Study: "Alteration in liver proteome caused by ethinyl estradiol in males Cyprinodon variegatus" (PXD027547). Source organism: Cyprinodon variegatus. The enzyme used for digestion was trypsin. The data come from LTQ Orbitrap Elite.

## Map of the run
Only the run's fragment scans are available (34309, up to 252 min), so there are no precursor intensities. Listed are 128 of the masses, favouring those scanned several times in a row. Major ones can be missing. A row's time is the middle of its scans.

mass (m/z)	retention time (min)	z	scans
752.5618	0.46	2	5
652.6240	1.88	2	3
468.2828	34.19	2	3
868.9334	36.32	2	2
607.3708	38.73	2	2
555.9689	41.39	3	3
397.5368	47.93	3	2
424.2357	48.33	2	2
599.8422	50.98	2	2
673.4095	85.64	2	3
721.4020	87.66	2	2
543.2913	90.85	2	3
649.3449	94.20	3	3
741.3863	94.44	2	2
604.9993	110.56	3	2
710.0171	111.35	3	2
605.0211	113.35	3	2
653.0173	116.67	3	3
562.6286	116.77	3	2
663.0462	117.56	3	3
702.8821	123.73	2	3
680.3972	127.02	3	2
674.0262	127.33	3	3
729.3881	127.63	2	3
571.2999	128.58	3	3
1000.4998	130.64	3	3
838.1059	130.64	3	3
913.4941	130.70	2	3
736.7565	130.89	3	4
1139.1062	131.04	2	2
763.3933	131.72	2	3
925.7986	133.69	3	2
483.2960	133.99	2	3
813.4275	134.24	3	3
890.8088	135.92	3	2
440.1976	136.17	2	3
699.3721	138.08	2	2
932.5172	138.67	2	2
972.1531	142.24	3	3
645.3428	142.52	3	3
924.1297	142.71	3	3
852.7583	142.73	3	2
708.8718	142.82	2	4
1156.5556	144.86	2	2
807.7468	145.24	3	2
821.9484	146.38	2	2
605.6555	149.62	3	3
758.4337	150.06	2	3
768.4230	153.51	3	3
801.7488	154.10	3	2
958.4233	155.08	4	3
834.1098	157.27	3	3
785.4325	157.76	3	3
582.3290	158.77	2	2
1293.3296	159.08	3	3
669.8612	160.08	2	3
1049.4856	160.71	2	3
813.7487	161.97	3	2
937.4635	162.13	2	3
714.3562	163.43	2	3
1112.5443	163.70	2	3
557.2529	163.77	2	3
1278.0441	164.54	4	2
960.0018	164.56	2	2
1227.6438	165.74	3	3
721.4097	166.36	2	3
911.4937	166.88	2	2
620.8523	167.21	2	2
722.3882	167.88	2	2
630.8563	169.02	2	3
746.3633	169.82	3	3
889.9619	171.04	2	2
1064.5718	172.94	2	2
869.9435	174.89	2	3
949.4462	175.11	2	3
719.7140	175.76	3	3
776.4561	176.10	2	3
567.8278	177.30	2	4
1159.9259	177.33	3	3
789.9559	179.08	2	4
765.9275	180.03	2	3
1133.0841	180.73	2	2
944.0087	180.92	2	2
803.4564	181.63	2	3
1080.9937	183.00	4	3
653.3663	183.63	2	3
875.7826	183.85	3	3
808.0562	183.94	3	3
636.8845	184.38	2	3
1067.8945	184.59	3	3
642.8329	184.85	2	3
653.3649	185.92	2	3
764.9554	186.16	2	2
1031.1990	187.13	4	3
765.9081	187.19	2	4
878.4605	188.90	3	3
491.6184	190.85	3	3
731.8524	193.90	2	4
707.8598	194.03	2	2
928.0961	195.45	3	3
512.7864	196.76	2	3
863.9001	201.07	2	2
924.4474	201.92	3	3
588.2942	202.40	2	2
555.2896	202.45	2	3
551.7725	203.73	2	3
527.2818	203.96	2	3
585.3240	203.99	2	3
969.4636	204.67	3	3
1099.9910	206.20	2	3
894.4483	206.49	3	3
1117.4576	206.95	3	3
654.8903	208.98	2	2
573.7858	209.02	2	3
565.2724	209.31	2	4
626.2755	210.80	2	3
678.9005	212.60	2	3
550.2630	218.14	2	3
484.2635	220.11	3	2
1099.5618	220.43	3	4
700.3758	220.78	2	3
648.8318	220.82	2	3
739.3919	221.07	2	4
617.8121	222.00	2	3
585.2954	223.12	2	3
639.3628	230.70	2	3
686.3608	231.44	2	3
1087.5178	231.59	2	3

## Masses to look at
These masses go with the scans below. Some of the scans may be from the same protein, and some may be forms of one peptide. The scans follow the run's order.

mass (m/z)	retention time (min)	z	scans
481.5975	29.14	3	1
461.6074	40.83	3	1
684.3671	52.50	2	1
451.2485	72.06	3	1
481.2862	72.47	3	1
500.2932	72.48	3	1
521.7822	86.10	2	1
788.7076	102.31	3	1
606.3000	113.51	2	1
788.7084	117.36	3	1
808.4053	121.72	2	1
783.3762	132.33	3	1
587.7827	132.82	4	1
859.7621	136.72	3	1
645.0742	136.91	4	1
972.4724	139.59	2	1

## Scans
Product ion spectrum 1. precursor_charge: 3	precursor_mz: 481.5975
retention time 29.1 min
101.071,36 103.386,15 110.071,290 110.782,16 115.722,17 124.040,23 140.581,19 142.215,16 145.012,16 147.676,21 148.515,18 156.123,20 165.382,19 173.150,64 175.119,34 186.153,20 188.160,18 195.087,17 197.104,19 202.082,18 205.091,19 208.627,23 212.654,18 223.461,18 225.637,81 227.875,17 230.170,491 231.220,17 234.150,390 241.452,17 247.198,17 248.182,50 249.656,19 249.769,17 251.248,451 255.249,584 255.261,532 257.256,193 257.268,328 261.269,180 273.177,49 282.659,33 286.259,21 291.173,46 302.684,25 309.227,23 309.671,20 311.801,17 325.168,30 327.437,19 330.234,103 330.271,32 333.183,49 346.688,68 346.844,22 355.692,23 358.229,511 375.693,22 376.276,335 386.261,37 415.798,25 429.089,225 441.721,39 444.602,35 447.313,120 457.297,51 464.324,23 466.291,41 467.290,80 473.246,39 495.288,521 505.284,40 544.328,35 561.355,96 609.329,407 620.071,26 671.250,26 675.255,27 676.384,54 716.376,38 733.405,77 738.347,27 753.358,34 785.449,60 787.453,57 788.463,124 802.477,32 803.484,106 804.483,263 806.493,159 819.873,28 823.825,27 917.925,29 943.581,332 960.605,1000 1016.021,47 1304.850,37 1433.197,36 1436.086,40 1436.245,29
Candidates, best first:
1) (tmt)-QHNTGDNAK(tmt) (prob. 0.99)
Source protein: Succinate--CoA ligase [ADP/GDP-forming] subunit alpha, mitochondrial (SUCLG1, A0A3Q2CYA6)
Matched peaks: 495.288 is b2+ | 358.229 is b1+ | 230.170 is cleaved tag | 609.329 is b3+ | 376.276 is y1+ | 110.071 is immonium H | 447.313 is y2+ | 330.234 is a1+ | 561.355 is y3+ | 467.290 is a2+ | 733.405 is y5+ | 346.688 is b4-H2O++ | 676.384 is y4+ | 441.721 is b6++ | 716.376 is y5-NH3+ | 101.071 is immonium Q | 544.328 is y3-NH3+ | 355.692 is b4++ | 375.693 is b5-NH3++

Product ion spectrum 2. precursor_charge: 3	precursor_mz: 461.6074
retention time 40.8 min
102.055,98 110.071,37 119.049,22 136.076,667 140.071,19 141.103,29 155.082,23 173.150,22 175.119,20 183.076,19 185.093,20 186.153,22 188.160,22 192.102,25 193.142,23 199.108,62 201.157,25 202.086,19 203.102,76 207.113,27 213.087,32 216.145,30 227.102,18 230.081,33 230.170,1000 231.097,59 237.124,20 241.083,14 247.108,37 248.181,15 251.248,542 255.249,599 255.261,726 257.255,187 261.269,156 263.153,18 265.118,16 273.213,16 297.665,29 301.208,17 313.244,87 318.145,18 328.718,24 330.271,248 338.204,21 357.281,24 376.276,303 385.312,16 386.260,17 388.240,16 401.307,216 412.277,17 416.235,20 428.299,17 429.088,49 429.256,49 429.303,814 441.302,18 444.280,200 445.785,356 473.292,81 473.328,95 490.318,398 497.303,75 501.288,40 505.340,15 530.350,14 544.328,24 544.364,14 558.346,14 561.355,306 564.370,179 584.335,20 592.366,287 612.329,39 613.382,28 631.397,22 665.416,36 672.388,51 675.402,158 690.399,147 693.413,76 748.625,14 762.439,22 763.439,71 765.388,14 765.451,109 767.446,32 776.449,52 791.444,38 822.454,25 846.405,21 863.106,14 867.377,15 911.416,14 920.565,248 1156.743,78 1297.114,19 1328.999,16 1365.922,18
Candidates, best first:
1) K(tmt)AYTEANK(tmt) (prob. 0.85)
2) (tmt)-KAYTEANK(tmt) (prob. 0.05)
The fragments leave the site open.
Source protein: Pyruvate carboxylase (A0A3Q2FYH2)
Matched peaks (best match): 230.170 is cleaved tag | 429.303 is b2+ | 136.076 is immonium Y | 490.318 is y2+ | 561.355 is y3+ | 376.276 is y1+ | 592.366 is b3+ | 330.271 is a1+ | 401.307 is a2+ | 564.370 is a3+ | 675.402 is b4-H2O+ | 690.399 is y4+ | 102.055 is immonium E | 473.292 is y2-NH3+ | 693.413 is b4+ | 672.388 is y4-H2O+ | 791.444 is y5+ | 665.416 is a4+ | 822.454 is b5+ | 544.328 is y3-NH3+ | 338.204 is b4-H2O++ | 412.277 is b2-NH3+

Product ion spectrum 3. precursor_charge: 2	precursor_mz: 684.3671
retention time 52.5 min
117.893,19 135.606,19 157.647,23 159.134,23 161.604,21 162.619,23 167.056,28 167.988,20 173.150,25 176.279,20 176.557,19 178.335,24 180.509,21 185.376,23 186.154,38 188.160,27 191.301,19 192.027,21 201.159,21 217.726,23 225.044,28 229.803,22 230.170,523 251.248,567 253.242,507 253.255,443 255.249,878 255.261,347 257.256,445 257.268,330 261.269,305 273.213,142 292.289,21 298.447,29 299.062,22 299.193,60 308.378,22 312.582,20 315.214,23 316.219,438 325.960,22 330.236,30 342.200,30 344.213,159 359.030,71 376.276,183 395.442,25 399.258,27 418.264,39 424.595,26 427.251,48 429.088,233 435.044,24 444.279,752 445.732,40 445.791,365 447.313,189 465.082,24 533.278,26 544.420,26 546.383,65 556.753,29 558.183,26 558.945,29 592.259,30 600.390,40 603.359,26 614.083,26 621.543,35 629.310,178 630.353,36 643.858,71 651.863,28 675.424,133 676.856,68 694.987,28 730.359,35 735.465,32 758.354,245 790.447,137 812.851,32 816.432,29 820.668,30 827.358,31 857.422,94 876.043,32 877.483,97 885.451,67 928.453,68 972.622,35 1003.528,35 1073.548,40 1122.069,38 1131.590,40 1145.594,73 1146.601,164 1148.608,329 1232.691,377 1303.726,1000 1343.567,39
Candidates, best first:
1) (tmt)-NM(ox)SDEVAK(tmt) (prob. 0.90)
Source protein: ATP synthase-coupling factor 6, mitochondrial (A0A3Q2EEA9)
Matched peaks: 230.170 is cleaved tag | 316.219 is a1+ | 758.354 is b5-CH4SO+ | 447.313 is y2+ | 376.276 is y1+ | 629.310 is b4-CH4SO+ | 344.213 is b1+ | 790.447 is y5+ | 675.424 is y4+ | 877.483 is y6+ | 857.422 is b6-CH4SO+ | 928.453 is b7-CH4SO+ | 546.383 is y3+ | 427.251 is b2-CH4SO+

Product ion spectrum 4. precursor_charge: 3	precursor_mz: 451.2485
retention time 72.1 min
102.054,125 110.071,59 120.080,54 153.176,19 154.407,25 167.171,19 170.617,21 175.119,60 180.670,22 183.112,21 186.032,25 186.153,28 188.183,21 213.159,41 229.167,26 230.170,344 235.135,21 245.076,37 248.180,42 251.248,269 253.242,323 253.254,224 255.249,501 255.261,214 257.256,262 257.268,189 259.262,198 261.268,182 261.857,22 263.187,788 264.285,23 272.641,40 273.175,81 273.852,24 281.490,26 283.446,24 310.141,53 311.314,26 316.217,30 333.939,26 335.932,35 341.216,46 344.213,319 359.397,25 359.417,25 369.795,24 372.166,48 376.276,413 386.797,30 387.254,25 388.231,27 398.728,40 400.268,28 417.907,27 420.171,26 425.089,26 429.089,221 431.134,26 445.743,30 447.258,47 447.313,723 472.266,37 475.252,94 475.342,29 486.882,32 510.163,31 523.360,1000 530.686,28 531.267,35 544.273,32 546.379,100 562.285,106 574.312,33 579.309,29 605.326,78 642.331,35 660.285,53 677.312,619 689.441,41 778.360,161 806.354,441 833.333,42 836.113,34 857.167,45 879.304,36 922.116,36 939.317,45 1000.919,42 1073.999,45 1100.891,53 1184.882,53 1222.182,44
Relative to scan 3, this peptide measures about 16.00 Da lighter. Recurring here: scan 3's b1+, y1+, y2+ and y3+.
Candidates, best first:
1) (tmt)-NMSDEVAK(tmt) (prob. 0.99)
Source protein: ATP synthase-coupling factor 6, mitochondrial (A0A3Q2EEA9)
Matched peaks: 447.313 is y2+ | 677.312 is b4+ | 806.354 is b5+ | 376.276 is y1+ | 230.170 is cleaved tag | 344.213 is b1+ | 778.360 is a5+ | 102.054 is immonium E | 562.285 is b3+ | 546.379 is y3+ | 475.252 is b2+ | 660.285 is b4-NH3+ | 447.258 is a2+ | 544.273 is b3-H2O+ | 316.217 is a1+

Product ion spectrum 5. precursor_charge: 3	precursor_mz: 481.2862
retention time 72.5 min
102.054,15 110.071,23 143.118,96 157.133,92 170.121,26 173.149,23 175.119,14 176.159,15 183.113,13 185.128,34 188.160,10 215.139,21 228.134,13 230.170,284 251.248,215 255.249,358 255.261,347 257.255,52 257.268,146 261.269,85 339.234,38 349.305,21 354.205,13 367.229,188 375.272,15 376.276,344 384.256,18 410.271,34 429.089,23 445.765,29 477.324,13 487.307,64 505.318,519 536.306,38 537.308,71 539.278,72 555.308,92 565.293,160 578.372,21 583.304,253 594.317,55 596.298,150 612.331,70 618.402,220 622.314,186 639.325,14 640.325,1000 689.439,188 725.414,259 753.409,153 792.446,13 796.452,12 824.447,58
Candidates, best first:
1) (tmt)-HDTGIALEK(tmt) (prob. 0.99)
Source protein: Pyruvate carboxylase (A0A3Q2FYH2)
Matched peaks: 640.325 is b4+ | 505.318 is y2+ | 376.276 is y1+ | 230.170 is cleaved tag | 725.414 is a5+ | 583.304 is b3+ | 618.402 is y3+ | 367.229 is b1+ | 689.439 is y4+ | 622.314 is b4-H2O+ | 565.293 is b3-H2O+ | 753.409 is b5+ | 555.308 is a3+ | 157.133 is internal-IA-CO | 612.331 is a4+ | 487.307 is y2-H2O+ | 824.447 is b6+ | 339.234 is a1+ | 185.128 is internal-IA | 110.071 is immonium H | 102.054 is immonium E | 796.452 is a6+

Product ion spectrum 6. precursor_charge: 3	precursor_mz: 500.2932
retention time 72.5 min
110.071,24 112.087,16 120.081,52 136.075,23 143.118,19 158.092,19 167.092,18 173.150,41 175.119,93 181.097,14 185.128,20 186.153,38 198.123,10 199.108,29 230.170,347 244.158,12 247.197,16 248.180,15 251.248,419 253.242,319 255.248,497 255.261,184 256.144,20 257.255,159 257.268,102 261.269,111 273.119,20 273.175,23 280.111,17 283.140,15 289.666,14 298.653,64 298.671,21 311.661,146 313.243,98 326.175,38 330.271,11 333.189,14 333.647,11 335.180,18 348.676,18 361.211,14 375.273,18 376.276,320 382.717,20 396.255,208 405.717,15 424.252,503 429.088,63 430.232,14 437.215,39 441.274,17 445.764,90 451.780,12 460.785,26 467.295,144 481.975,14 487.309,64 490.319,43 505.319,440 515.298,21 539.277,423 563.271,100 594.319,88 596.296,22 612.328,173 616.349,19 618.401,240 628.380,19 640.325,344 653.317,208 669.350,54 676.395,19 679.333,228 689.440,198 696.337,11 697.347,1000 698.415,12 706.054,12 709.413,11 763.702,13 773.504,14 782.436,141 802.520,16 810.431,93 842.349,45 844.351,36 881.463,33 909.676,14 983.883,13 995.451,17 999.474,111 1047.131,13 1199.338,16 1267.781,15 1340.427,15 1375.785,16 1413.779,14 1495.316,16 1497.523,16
Against scan 5, the neutral mass is about 57.02 Da heavier. Recurring here: scan 5's y1+, y2+, y3+ and y4+. Moved by the same mass: scan 5's b1+ to 424.252, b3+ to 640.325, b4+ to 697.347, b5+ to 810.431, b6+ to 881.463.
Candidates, best first:
1) (tmt)-H(cam)DTGIALEK(tmt) (prob. 0.75)
Source protein: Pyruvate carboxylase (A0A3Q2FYH2), if the peptide is right
Matched peaks: 697.347 is b4+ | 424.252 is b1+ | 505.319 is y2+ | 539.277 is b2+ | 230.170 is cleaved tag | 640.325 is b3+ | 376.276 is y1+ | 618.401 is y3+ | 679.333 is b4-H2O+ | 396.255 is a1+ | 689.440 is y4+ | 612.328 is a3+ | 311.661 is b3-H2O++ | 782.436 is a5+ | 810.431 is b5+ | 487.309 is y2-H2O+ | 669.350 is a4+ | 881.463 is b6+ | 110.071 is immonium H | 185.128 is internal-IA | 802.520 is y5+ | 405.717 is b5++ | 244.158 is y2-H2O++

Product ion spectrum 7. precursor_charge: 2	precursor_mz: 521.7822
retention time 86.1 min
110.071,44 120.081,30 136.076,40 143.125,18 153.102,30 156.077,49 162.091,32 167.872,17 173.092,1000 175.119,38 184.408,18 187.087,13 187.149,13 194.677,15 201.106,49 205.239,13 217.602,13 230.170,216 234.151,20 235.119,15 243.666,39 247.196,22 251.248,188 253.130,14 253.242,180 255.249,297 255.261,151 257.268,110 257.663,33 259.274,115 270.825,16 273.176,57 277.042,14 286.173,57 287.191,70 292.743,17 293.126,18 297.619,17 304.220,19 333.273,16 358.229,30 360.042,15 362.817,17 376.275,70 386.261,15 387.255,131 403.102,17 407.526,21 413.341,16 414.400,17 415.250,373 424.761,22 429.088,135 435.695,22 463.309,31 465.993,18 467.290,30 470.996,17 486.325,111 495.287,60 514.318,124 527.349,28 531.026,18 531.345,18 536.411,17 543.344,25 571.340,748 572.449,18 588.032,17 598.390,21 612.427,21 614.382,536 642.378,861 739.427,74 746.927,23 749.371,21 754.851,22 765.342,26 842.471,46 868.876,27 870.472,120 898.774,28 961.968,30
Candidates, best first:
1) (tmt)-GQVGAPMPG (prob. 0.99)
Source protein: Pyruvate carboxylase (A0A3Q2FYH2)
Matched peaks: 173.092 is y2+ | 642.378 is b5+ | 571.340 is b4+ | 614.382 is a5+ | 415.250 is b2+ | 230.170 is cleaved tag | 387.255 is a2+ | 514.318 is b3+ | 870.472 is b7+ | 486.325 is a3+ | 739.427 is b6+ | 287.191 is b1+ | 842.471 is a7+ | 543.344 is a4+

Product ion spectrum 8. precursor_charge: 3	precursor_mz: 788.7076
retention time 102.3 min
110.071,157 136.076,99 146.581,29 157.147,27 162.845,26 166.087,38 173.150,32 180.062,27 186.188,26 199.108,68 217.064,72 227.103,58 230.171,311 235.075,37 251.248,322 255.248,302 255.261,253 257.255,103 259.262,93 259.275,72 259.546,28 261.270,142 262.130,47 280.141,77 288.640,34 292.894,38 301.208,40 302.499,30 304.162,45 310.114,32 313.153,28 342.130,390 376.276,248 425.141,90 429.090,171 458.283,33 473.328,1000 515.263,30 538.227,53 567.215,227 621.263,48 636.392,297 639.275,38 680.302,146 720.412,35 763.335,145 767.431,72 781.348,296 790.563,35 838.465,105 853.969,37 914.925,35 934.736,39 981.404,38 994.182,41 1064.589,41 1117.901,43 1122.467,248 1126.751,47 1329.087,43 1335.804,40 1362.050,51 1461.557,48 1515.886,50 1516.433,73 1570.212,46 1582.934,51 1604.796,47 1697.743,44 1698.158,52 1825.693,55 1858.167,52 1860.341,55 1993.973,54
Candidates, best first:
1) AAHGDDITPEDVM(ox)SAAMYPK(tmt) (prob. 0.98)
Source protein: Pyruvate carboxylase (A0A3Q2FYH2)
Matched peaks: 473.328 is y2+ | 342.130 is internal-PED | 230.171 is cleaved tag | 636.392 is y3+ | 781.348 is b8+ | 1122.467 is b11+ | 376.276 is y1+ | 567.215 is b6+ | 110.071 is immonium H | 680.302 is b7+ | 763.335 is b8-H2O+ | 838.465 is y5+ | 136.076 is immonium Y | 425.141 is internal-HGDD | 280.141 is b3+ | 767.431 is y4+ | 217.064 is internal-M(ox)S-H2O | 199.108 is internal-TP | 227.103 is internal-PE | 262.130 is b3-H2O+ | 235.075 is internal-M(ox)S | 310.114 is internal-HGD

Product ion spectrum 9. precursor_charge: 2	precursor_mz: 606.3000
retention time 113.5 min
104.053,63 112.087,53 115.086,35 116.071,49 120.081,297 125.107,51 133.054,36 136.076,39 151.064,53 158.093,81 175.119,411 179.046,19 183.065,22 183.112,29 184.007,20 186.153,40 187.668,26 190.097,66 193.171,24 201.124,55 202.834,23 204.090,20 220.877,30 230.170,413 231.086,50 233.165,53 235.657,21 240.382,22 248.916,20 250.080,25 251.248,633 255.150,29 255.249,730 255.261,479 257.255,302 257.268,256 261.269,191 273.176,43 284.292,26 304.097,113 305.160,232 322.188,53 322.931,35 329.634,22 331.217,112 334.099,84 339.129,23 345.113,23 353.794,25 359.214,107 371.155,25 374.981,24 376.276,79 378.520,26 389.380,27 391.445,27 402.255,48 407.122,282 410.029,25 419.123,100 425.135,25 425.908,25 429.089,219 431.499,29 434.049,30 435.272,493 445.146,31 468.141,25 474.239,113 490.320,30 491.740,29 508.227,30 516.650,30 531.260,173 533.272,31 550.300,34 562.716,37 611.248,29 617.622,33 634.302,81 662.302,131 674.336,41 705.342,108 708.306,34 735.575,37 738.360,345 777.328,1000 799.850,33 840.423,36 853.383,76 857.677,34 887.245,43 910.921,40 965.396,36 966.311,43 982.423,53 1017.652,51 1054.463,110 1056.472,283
Candidates, best first:
1) (tmt)-EN(deam)GMDIFR (prob. 0.99)
Source protein: Pyruvate carboxylase (A0A3Q2FYH2)
Matched peaks: 777.328 is b5+ | 435.272 is y3+ | 230.170 is cleaved tag | 175.119 is y1+ | 738.360 is y6+ | 120.081 is immonium F | 305.160 is y2-NH3+ | 531.260 is b3+ | 662.302 is b4+ | 304.097 is internal-N(deam)GM | 474.239 is b2+ | 331.217 is a1+ | 359.214 is b1+ | 419.123 is internal-N(deam)GMD | 158.093 is y1-NH3+ | 634.302 is a4+ | 853.383 is y7+ | 104.053 is immonium M | 112.087 is immonium R-NH3 | 322.188 is y2+ | 550.300 is y4+ | 533.272 is y4-NH3+

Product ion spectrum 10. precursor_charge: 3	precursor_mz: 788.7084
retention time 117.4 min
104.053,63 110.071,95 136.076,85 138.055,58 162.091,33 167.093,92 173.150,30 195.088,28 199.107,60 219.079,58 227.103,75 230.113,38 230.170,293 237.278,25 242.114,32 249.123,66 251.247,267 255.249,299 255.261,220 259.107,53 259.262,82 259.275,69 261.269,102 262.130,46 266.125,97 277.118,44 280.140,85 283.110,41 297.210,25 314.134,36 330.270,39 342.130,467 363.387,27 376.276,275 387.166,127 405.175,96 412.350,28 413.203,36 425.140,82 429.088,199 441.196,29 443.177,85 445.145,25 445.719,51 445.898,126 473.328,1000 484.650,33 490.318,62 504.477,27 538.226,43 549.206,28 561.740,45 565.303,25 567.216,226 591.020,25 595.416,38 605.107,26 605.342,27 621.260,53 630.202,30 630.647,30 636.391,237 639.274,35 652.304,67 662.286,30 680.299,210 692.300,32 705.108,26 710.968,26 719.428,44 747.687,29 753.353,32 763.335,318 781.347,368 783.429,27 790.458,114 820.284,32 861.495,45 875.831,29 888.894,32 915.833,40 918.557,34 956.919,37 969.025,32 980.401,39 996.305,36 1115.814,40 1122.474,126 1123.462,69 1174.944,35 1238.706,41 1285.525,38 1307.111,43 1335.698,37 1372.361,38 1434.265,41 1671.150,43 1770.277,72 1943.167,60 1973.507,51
Same precursor as scan 8, but 15 min later. A modification may sit on another residue here, which would move the fragments between the two sites. The peaks in common include that scan's b3+, b6+, b7+, b8+, b11+, y1+, y2+ and y3+.
Candidates, best first:
1) AAHGDDITPEDVMSAAM(ox)YPK(tmt) (prob. 0.85)
Source protein: Pyruvate carboxylase (A0A3Q2FYH2)
Matched peaks: 473.328 is y2+ | 342.130 is internal-PED | 781.347 is b8+ | 763.335 is b8-H2O+ | 230.170 is cleaved tag | 376.276 is y1+ | 636.391 is y3+ | 567.216 is b6+ | 680.299 is b7+ | 1122.474 is b11+ | 266.125 is internal-AHG | 110.071 is immonium H | 136.076 is immonium Y | 443.177 is internal-TPED | 280.140 is b3+ | 425.140 is internal-HGDD | 652.304 is a7+ | 104.053 is immonium M | 262.130 is b3-H2O+ | 561.740 is b11++ | 719.428 is y4-CH4SO+ | 230.113 is internal-SAA | 753.353 is a8+ | 662.286 is b7-H2O+ | 441.196 is internal-PEDV | 549.206 is b6-H2O+ | 783.429 is y4+

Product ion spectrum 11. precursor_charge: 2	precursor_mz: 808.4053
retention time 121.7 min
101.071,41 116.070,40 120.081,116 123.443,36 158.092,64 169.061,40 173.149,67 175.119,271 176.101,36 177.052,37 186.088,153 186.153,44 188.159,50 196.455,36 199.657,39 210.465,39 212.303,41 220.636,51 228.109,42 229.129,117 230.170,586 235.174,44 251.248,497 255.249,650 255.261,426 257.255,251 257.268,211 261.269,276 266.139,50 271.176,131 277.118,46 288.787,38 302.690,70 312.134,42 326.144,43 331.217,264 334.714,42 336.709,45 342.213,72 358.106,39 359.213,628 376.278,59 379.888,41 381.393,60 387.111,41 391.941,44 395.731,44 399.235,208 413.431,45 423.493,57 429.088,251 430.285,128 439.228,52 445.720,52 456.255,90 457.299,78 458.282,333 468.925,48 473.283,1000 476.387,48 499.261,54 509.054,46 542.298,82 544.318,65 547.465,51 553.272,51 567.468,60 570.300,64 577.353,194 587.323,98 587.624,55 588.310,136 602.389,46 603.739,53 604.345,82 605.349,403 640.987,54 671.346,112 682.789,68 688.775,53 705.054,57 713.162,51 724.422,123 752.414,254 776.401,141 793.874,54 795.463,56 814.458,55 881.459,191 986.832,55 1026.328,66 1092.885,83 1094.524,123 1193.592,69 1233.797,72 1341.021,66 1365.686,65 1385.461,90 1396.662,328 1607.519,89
Candidates, best first:
1) (tmt)-EVFFEM(ox)N(deam)GQLR (prob. 0.90)
Source protein: Pyruvate carboxylase (A0A3Q2FYH2)
Matched peaks: 473.283 is y4+ | 359.213 is b1+ | 230.170 is cleaved tag | 605.349 is b3+ | 458.282 is b2+ | 175.119 is y1+ | 331.217 is a1+ | 752.414 is b4+ | 399.235 is y3-NH3+ | 577.353 is a3+ | 881.459 is b5+ | 776.401 is parent-CH4SO++ | 588.310 is y5+ | 271.176 is y2-NH3+ | 430.285 is a2+ | 724.422 is a4+ | 1094.524 is y9-CH4SO+ | 120.081 is immonium F | 671.346 is y6-CH4SO+ | 456.255 is y4-NH3+ | 1193.592 is y10-CH4SO+ | 158.092 is y1-NH3+ | 101.071 is immonium Q

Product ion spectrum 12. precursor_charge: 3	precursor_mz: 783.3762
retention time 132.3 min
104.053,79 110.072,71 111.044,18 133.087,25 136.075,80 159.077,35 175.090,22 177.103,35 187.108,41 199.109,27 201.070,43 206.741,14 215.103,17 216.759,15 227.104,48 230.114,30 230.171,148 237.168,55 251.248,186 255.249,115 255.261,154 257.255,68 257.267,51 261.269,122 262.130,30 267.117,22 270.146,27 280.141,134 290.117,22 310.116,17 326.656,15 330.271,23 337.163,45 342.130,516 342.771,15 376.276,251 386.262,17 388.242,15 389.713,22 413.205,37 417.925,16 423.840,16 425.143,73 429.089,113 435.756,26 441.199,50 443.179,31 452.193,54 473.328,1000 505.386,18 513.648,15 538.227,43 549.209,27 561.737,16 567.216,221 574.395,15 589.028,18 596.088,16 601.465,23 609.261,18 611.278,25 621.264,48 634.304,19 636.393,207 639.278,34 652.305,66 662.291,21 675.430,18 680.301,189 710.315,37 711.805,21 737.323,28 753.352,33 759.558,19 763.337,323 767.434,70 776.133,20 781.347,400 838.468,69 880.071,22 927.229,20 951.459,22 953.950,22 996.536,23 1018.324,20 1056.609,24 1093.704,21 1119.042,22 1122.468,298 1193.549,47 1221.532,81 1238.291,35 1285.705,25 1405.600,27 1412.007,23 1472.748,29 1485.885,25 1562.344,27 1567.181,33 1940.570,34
Against scan 8, the neutral mass is about 15.99 Da lighter. The peaks in common include scan 8's b7+, b8+, b11+, y1+, y2+, y3+, y4+ and y5+.
Candidates, best first:
1) AAHGDDITPEDVMSAAMYPK(tmt) (prob. 0.99)
Source protein: Pyruvate carboxylase (A0A3Q2FYH2)
Matched peaks: 473.328 is y2+ | 342.130 is internal-PED | 781.347 is b8+ | 763.337 is b8-H2O+ | 1122.468 is b11+ | 376.276 is y1+ | 567.216 is b6+ | 636.393 is y3+ | 680.301 is b7+ | 230.171 is cleaved tag | 280.141 is b3+ | 1221.532 is b12+ | 136.075 is immonium Y | 104.053 is immonium M | 425.143 is internal-HGDD | 110.072 is immonium H | 767.434 is y4+ | 838.468 is y5+ | 652.305 is a7+ | 237.168 is y2++ | 452.193 is b5+ | 441.199 is internal-PEDV | 227.104 is internal-PE | 1193.549 is a12+ | 337.163 is b4+ | 187.108 is internal-DV-CO | 159.077 is internal-SA | 753.352 is a8+ | 443.179 is internal-TPED | 230.114 is internal-SAA | 262.130 is b3-H2O+ | 199.109 is internal-TP | 549.209 is b6-H2O+ | 611.278 is b12++ | 996.536 is y7+ | 290.117 is internal-MSA | 662.291 is b7-H2O+ | 310.116 is internal-HGD | 215.103 is internal-DV | 561.737 is b11++

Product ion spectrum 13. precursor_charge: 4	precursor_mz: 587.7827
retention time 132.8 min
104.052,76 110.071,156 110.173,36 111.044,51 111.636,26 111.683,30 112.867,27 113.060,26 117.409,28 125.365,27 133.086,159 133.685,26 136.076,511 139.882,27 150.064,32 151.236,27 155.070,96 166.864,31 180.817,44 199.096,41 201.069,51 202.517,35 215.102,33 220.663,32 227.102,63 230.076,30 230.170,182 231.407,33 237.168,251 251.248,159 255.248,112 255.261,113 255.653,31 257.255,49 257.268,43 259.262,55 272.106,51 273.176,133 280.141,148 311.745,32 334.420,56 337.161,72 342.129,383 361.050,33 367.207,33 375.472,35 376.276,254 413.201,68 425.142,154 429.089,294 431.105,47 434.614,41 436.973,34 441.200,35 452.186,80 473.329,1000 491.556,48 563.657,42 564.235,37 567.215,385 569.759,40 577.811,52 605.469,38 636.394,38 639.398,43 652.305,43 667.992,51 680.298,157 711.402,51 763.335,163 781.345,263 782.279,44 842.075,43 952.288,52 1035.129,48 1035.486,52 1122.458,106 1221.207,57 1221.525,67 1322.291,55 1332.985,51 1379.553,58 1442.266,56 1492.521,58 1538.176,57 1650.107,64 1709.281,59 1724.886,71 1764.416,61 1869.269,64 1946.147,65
The same neutral mass as scan 12, in a different charge state and at about the same time. Shared peaks include scan 12's b7+, b8+, b11+, b12+, y1+, y2+, y2++ and y3+.
Candidates, best first:
1) AAHGDDITPEDVMSAAMYPK(tmt) (prob. 0.99)
Source protein: Pyruvate carboxylase (A0A3Q2FYH2)
Matched peaks: 473.329 is y2+ | 136.076 is immonium Y | 567.215 is b6+ | 342.129 is internal-PED | 781.345 is b8+ | 376.276 is y1+ | 237.168 is y2++ | 230.170 is cleaved tag | 763.335 is b8-H2O+ | 680.298 is b7+ | 110.071 is immonium H | 425.142 is internal-HGDD | 280.141 is b3+ | 1122.458 is b11+ | 452.186 is b5+ | 104.052 is immonium M | 337.161 is b4+ | 1221.525 is b12+ | 227.102 is internal-PE | 652.305 is a7+ | 636.394 is y3+ | 441.200 is internal-PEDV | 215.102 is internal-DV

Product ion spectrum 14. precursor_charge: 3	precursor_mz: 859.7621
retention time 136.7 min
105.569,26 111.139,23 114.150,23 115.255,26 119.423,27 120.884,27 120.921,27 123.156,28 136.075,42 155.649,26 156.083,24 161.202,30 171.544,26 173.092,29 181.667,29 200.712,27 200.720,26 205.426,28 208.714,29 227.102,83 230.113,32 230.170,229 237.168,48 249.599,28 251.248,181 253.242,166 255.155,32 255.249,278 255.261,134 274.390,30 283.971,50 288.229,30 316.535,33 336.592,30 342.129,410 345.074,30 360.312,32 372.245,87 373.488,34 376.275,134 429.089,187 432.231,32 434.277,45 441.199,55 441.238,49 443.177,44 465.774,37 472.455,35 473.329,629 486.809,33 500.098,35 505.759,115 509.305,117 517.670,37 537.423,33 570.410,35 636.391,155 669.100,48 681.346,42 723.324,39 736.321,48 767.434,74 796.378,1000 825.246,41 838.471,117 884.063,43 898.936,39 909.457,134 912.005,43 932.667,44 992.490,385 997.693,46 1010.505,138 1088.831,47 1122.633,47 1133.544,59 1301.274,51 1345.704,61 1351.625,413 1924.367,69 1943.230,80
Relative to scan 12, the neutral mass is about 229.16 Da heavier. Recurring here: scan 12's y1+, y2+, y2++, y3+, y4+ and y5+. Moved by the same mass: that scan's b3+ to 509.305, b5+ to 681.346, b6+ to 796.378, b7+ to 909.457, b8+ to 1010.505.
Candidates, best first:
1) (tmt)-AAHGDDITPEDVMSAAMYPK(tmt) (prob. 0.99)
Source protein: Pyruvate carboxylase (A0A3Q2FYH2)
Matched peaks: 796.378 is b6+ | 473.329 is y2+ | 1351.625 is b11+ | 342.129 is internal-PED | 230.170 is cleaved tag | 636.391 is y3+ | 1010.505 is b8+ | 376.275 is y1+ | 909.457 is b7+ | 509.305 is b3+ | 838.471 is y5+ | 505.759 is b8++ | 372.245 is b2+ | 227.102 is internal-PE | 767.434 is y4+ | 441.199 is internal-PEDV | 441.238 is internal-ITPE | 237.168 is y2++ | 443.177 is internal-TPED | 681.346 is b5+ | 136.075 is immonium Y | 230.113 is internal-SAA | 255.155 is b3++

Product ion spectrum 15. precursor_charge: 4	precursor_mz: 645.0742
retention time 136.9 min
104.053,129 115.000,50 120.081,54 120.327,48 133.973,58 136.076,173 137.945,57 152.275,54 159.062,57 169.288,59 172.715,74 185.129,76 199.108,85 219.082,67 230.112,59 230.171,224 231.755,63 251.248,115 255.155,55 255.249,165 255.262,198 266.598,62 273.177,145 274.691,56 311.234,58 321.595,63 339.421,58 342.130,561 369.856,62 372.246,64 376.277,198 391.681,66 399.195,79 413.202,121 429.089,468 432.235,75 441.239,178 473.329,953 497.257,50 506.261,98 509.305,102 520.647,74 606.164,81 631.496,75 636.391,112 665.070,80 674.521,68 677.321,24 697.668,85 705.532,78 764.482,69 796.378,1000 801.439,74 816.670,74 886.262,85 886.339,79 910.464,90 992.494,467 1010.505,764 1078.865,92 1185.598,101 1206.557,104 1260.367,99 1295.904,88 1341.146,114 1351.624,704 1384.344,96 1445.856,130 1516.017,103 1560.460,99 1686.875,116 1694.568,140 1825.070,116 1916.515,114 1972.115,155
Same neutral mass as scan 14, in a different charge state and at about the same time. Shared peaks include that scan's b3+, b3++, b6+, b8+, b11+, y1+, y2+ and y3+.
Candidates, best first:
1) (tmt)-AAHGDDITPEDVMSAAMYPK(tmt) (prob. 0.90)
Source protein: Pyruvate carboxylase (A0A3Q2FYH2)
Matched peaks: 796.378 is b6+ | 473.329 is y2+ | 1010.505 is b8+ | 1351.624 is b11+ | 342.130 is internal-PED | 992.494 is b8-H2O+ | 230.171 is cleaved tag | 376.277 is y1+ | 136.076 is immonium Y | 104.053 is immonium M | 636.391 is y3+ | 509.305 is b3+ | 199.108 is internal-TP | 219.082 is internal-MS | 372.246 is b2+ | 230.112 is internal-SAA | 255.155 is b3++

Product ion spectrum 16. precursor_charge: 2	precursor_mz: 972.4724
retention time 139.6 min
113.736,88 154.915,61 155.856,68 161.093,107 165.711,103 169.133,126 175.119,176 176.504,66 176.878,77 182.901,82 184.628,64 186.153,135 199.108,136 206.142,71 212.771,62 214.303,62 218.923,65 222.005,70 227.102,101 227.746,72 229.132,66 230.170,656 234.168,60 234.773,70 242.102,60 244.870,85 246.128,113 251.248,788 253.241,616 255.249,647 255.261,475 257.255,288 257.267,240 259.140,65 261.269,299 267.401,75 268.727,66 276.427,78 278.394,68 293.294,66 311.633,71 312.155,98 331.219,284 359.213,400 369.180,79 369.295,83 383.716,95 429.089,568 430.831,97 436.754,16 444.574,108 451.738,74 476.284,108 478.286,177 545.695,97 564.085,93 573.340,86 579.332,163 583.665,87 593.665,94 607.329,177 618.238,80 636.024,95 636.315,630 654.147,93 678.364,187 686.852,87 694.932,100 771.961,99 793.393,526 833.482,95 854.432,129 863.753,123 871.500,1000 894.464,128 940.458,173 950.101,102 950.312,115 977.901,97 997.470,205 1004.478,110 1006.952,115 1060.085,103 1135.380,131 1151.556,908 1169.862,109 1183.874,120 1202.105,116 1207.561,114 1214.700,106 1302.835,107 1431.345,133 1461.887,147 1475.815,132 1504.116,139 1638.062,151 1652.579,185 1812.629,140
Candidates, best first:
1) (tmt)-EFTAN(deam)FGPVDC(cam)LSTR (prob. 0.99)
Source protein: Pyruvate carboxylase (A0A3Q2FYH2)
Matched peaks: 1151.556 is y10+ | 230.170 is cleaved tag | 636.315 is y5+ | 793.393 is b5+ | 359.213 is b1+ | 331.219 is a1+ | 997.470 is b7+ | 678.364 is b4+ | 607.329 is b3+ | 478.286 is a2+ | 175.119 is y1+ | 940.458 is b6+ | 579.332 is a3+ | 1004.478 is y9+ | 476.284 is y4+ | 312.155 is internal-PVD | 369.180 is internal-GPVD | 259.140 is y2-NH3+

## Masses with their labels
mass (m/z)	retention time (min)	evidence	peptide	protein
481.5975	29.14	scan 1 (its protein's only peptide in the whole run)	(tmt)-QHNTGDNAK(tmt)	SUCLG1 (rests on one peptide)
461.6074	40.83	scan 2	K(tmt)AYTEANK(tmt) (site uncertain)	Pyruvate carboxylase (A0A3Q2FYH2)
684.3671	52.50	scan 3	(tmt)-NM(ox)SDEVAK(tmt)	ATP synthase-coupling factor 6, mitochondrial (A0A3Q2EEA9)
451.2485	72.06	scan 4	(tmt)-NMSDEVAK(tmt)	ATP synthase-coupling factor 6, mitochondrial (A0A3Q2EEA9)
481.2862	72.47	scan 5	(tmt)-HDTGIALEK(tmt)	Pyruvate carboxylase (A0A3Q2FYH2)
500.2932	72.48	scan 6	(tmt)-H(cam)DTGIALEK(tmt) (uncertain)	Pyruvate carboxylase (A0A3Q2FYH2), if the peptide is right
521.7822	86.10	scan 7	(tmt)-GQVGAPMPG	Pyruvate carboxylase (A0A3Q2FYH2)
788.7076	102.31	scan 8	AAHGDDITPEDVM(ox)SAAMYPK(tmt)	Pyruvate carboxylase (A0A3Q2FYH2)
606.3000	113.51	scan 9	(tmt)-EN(deam)GMDIFR	Pyruvate carboxylase (A0A3Q2FYH2)
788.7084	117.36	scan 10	AAHGDDITPEDVMSAAM(ox)YPK(tmt)	Pyruvate carboxylase (A0A3Q2FYH2)
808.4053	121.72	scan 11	(tmt)-EVFFEM(ox)N(deam)GQLR	Pyruvate carboxylase (A0A3Q2FYH2)
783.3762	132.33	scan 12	AAHGDDITPEDVMSAAMYPK(tmt)	Pyruvate carboxylase (A0A3Q2FYH2)
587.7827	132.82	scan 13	AAHGDDITPEDVMSAAMYPK(tmt)	Pyruvate carboxylase (A0A3Q2FYH2)
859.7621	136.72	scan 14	(tmt)-AAHGDDITPEDVMSAAMYPK(tmt)	Pyruvate carboxylase (A0A3Q2FYH2)
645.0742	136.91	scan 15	(tmt)-AAHGDDITPEDVMSAAMYPK(tmt)	Pyruvate carboxylase (A0A3Q2FYH2)
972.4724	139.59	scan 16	(tmt)-EFTAN(deam)FGPVDC(cam)LSTR	Pyruvate carboxylase (A0A3Q2FYH2)

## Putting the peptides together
- Scans 2, 5, 7, 8, 9, 10, 11, 12, 13, 14, 15 and 16: 7 peptides of Pyruvate carboxylase (A0A3Q2FYH2). These scans cover residues 669-676, 823-831, 893-900, 997-1016, 1023-1037, 1076-1086 and 1111-1119 of its 1180 residues. Scan 6 may belong here too.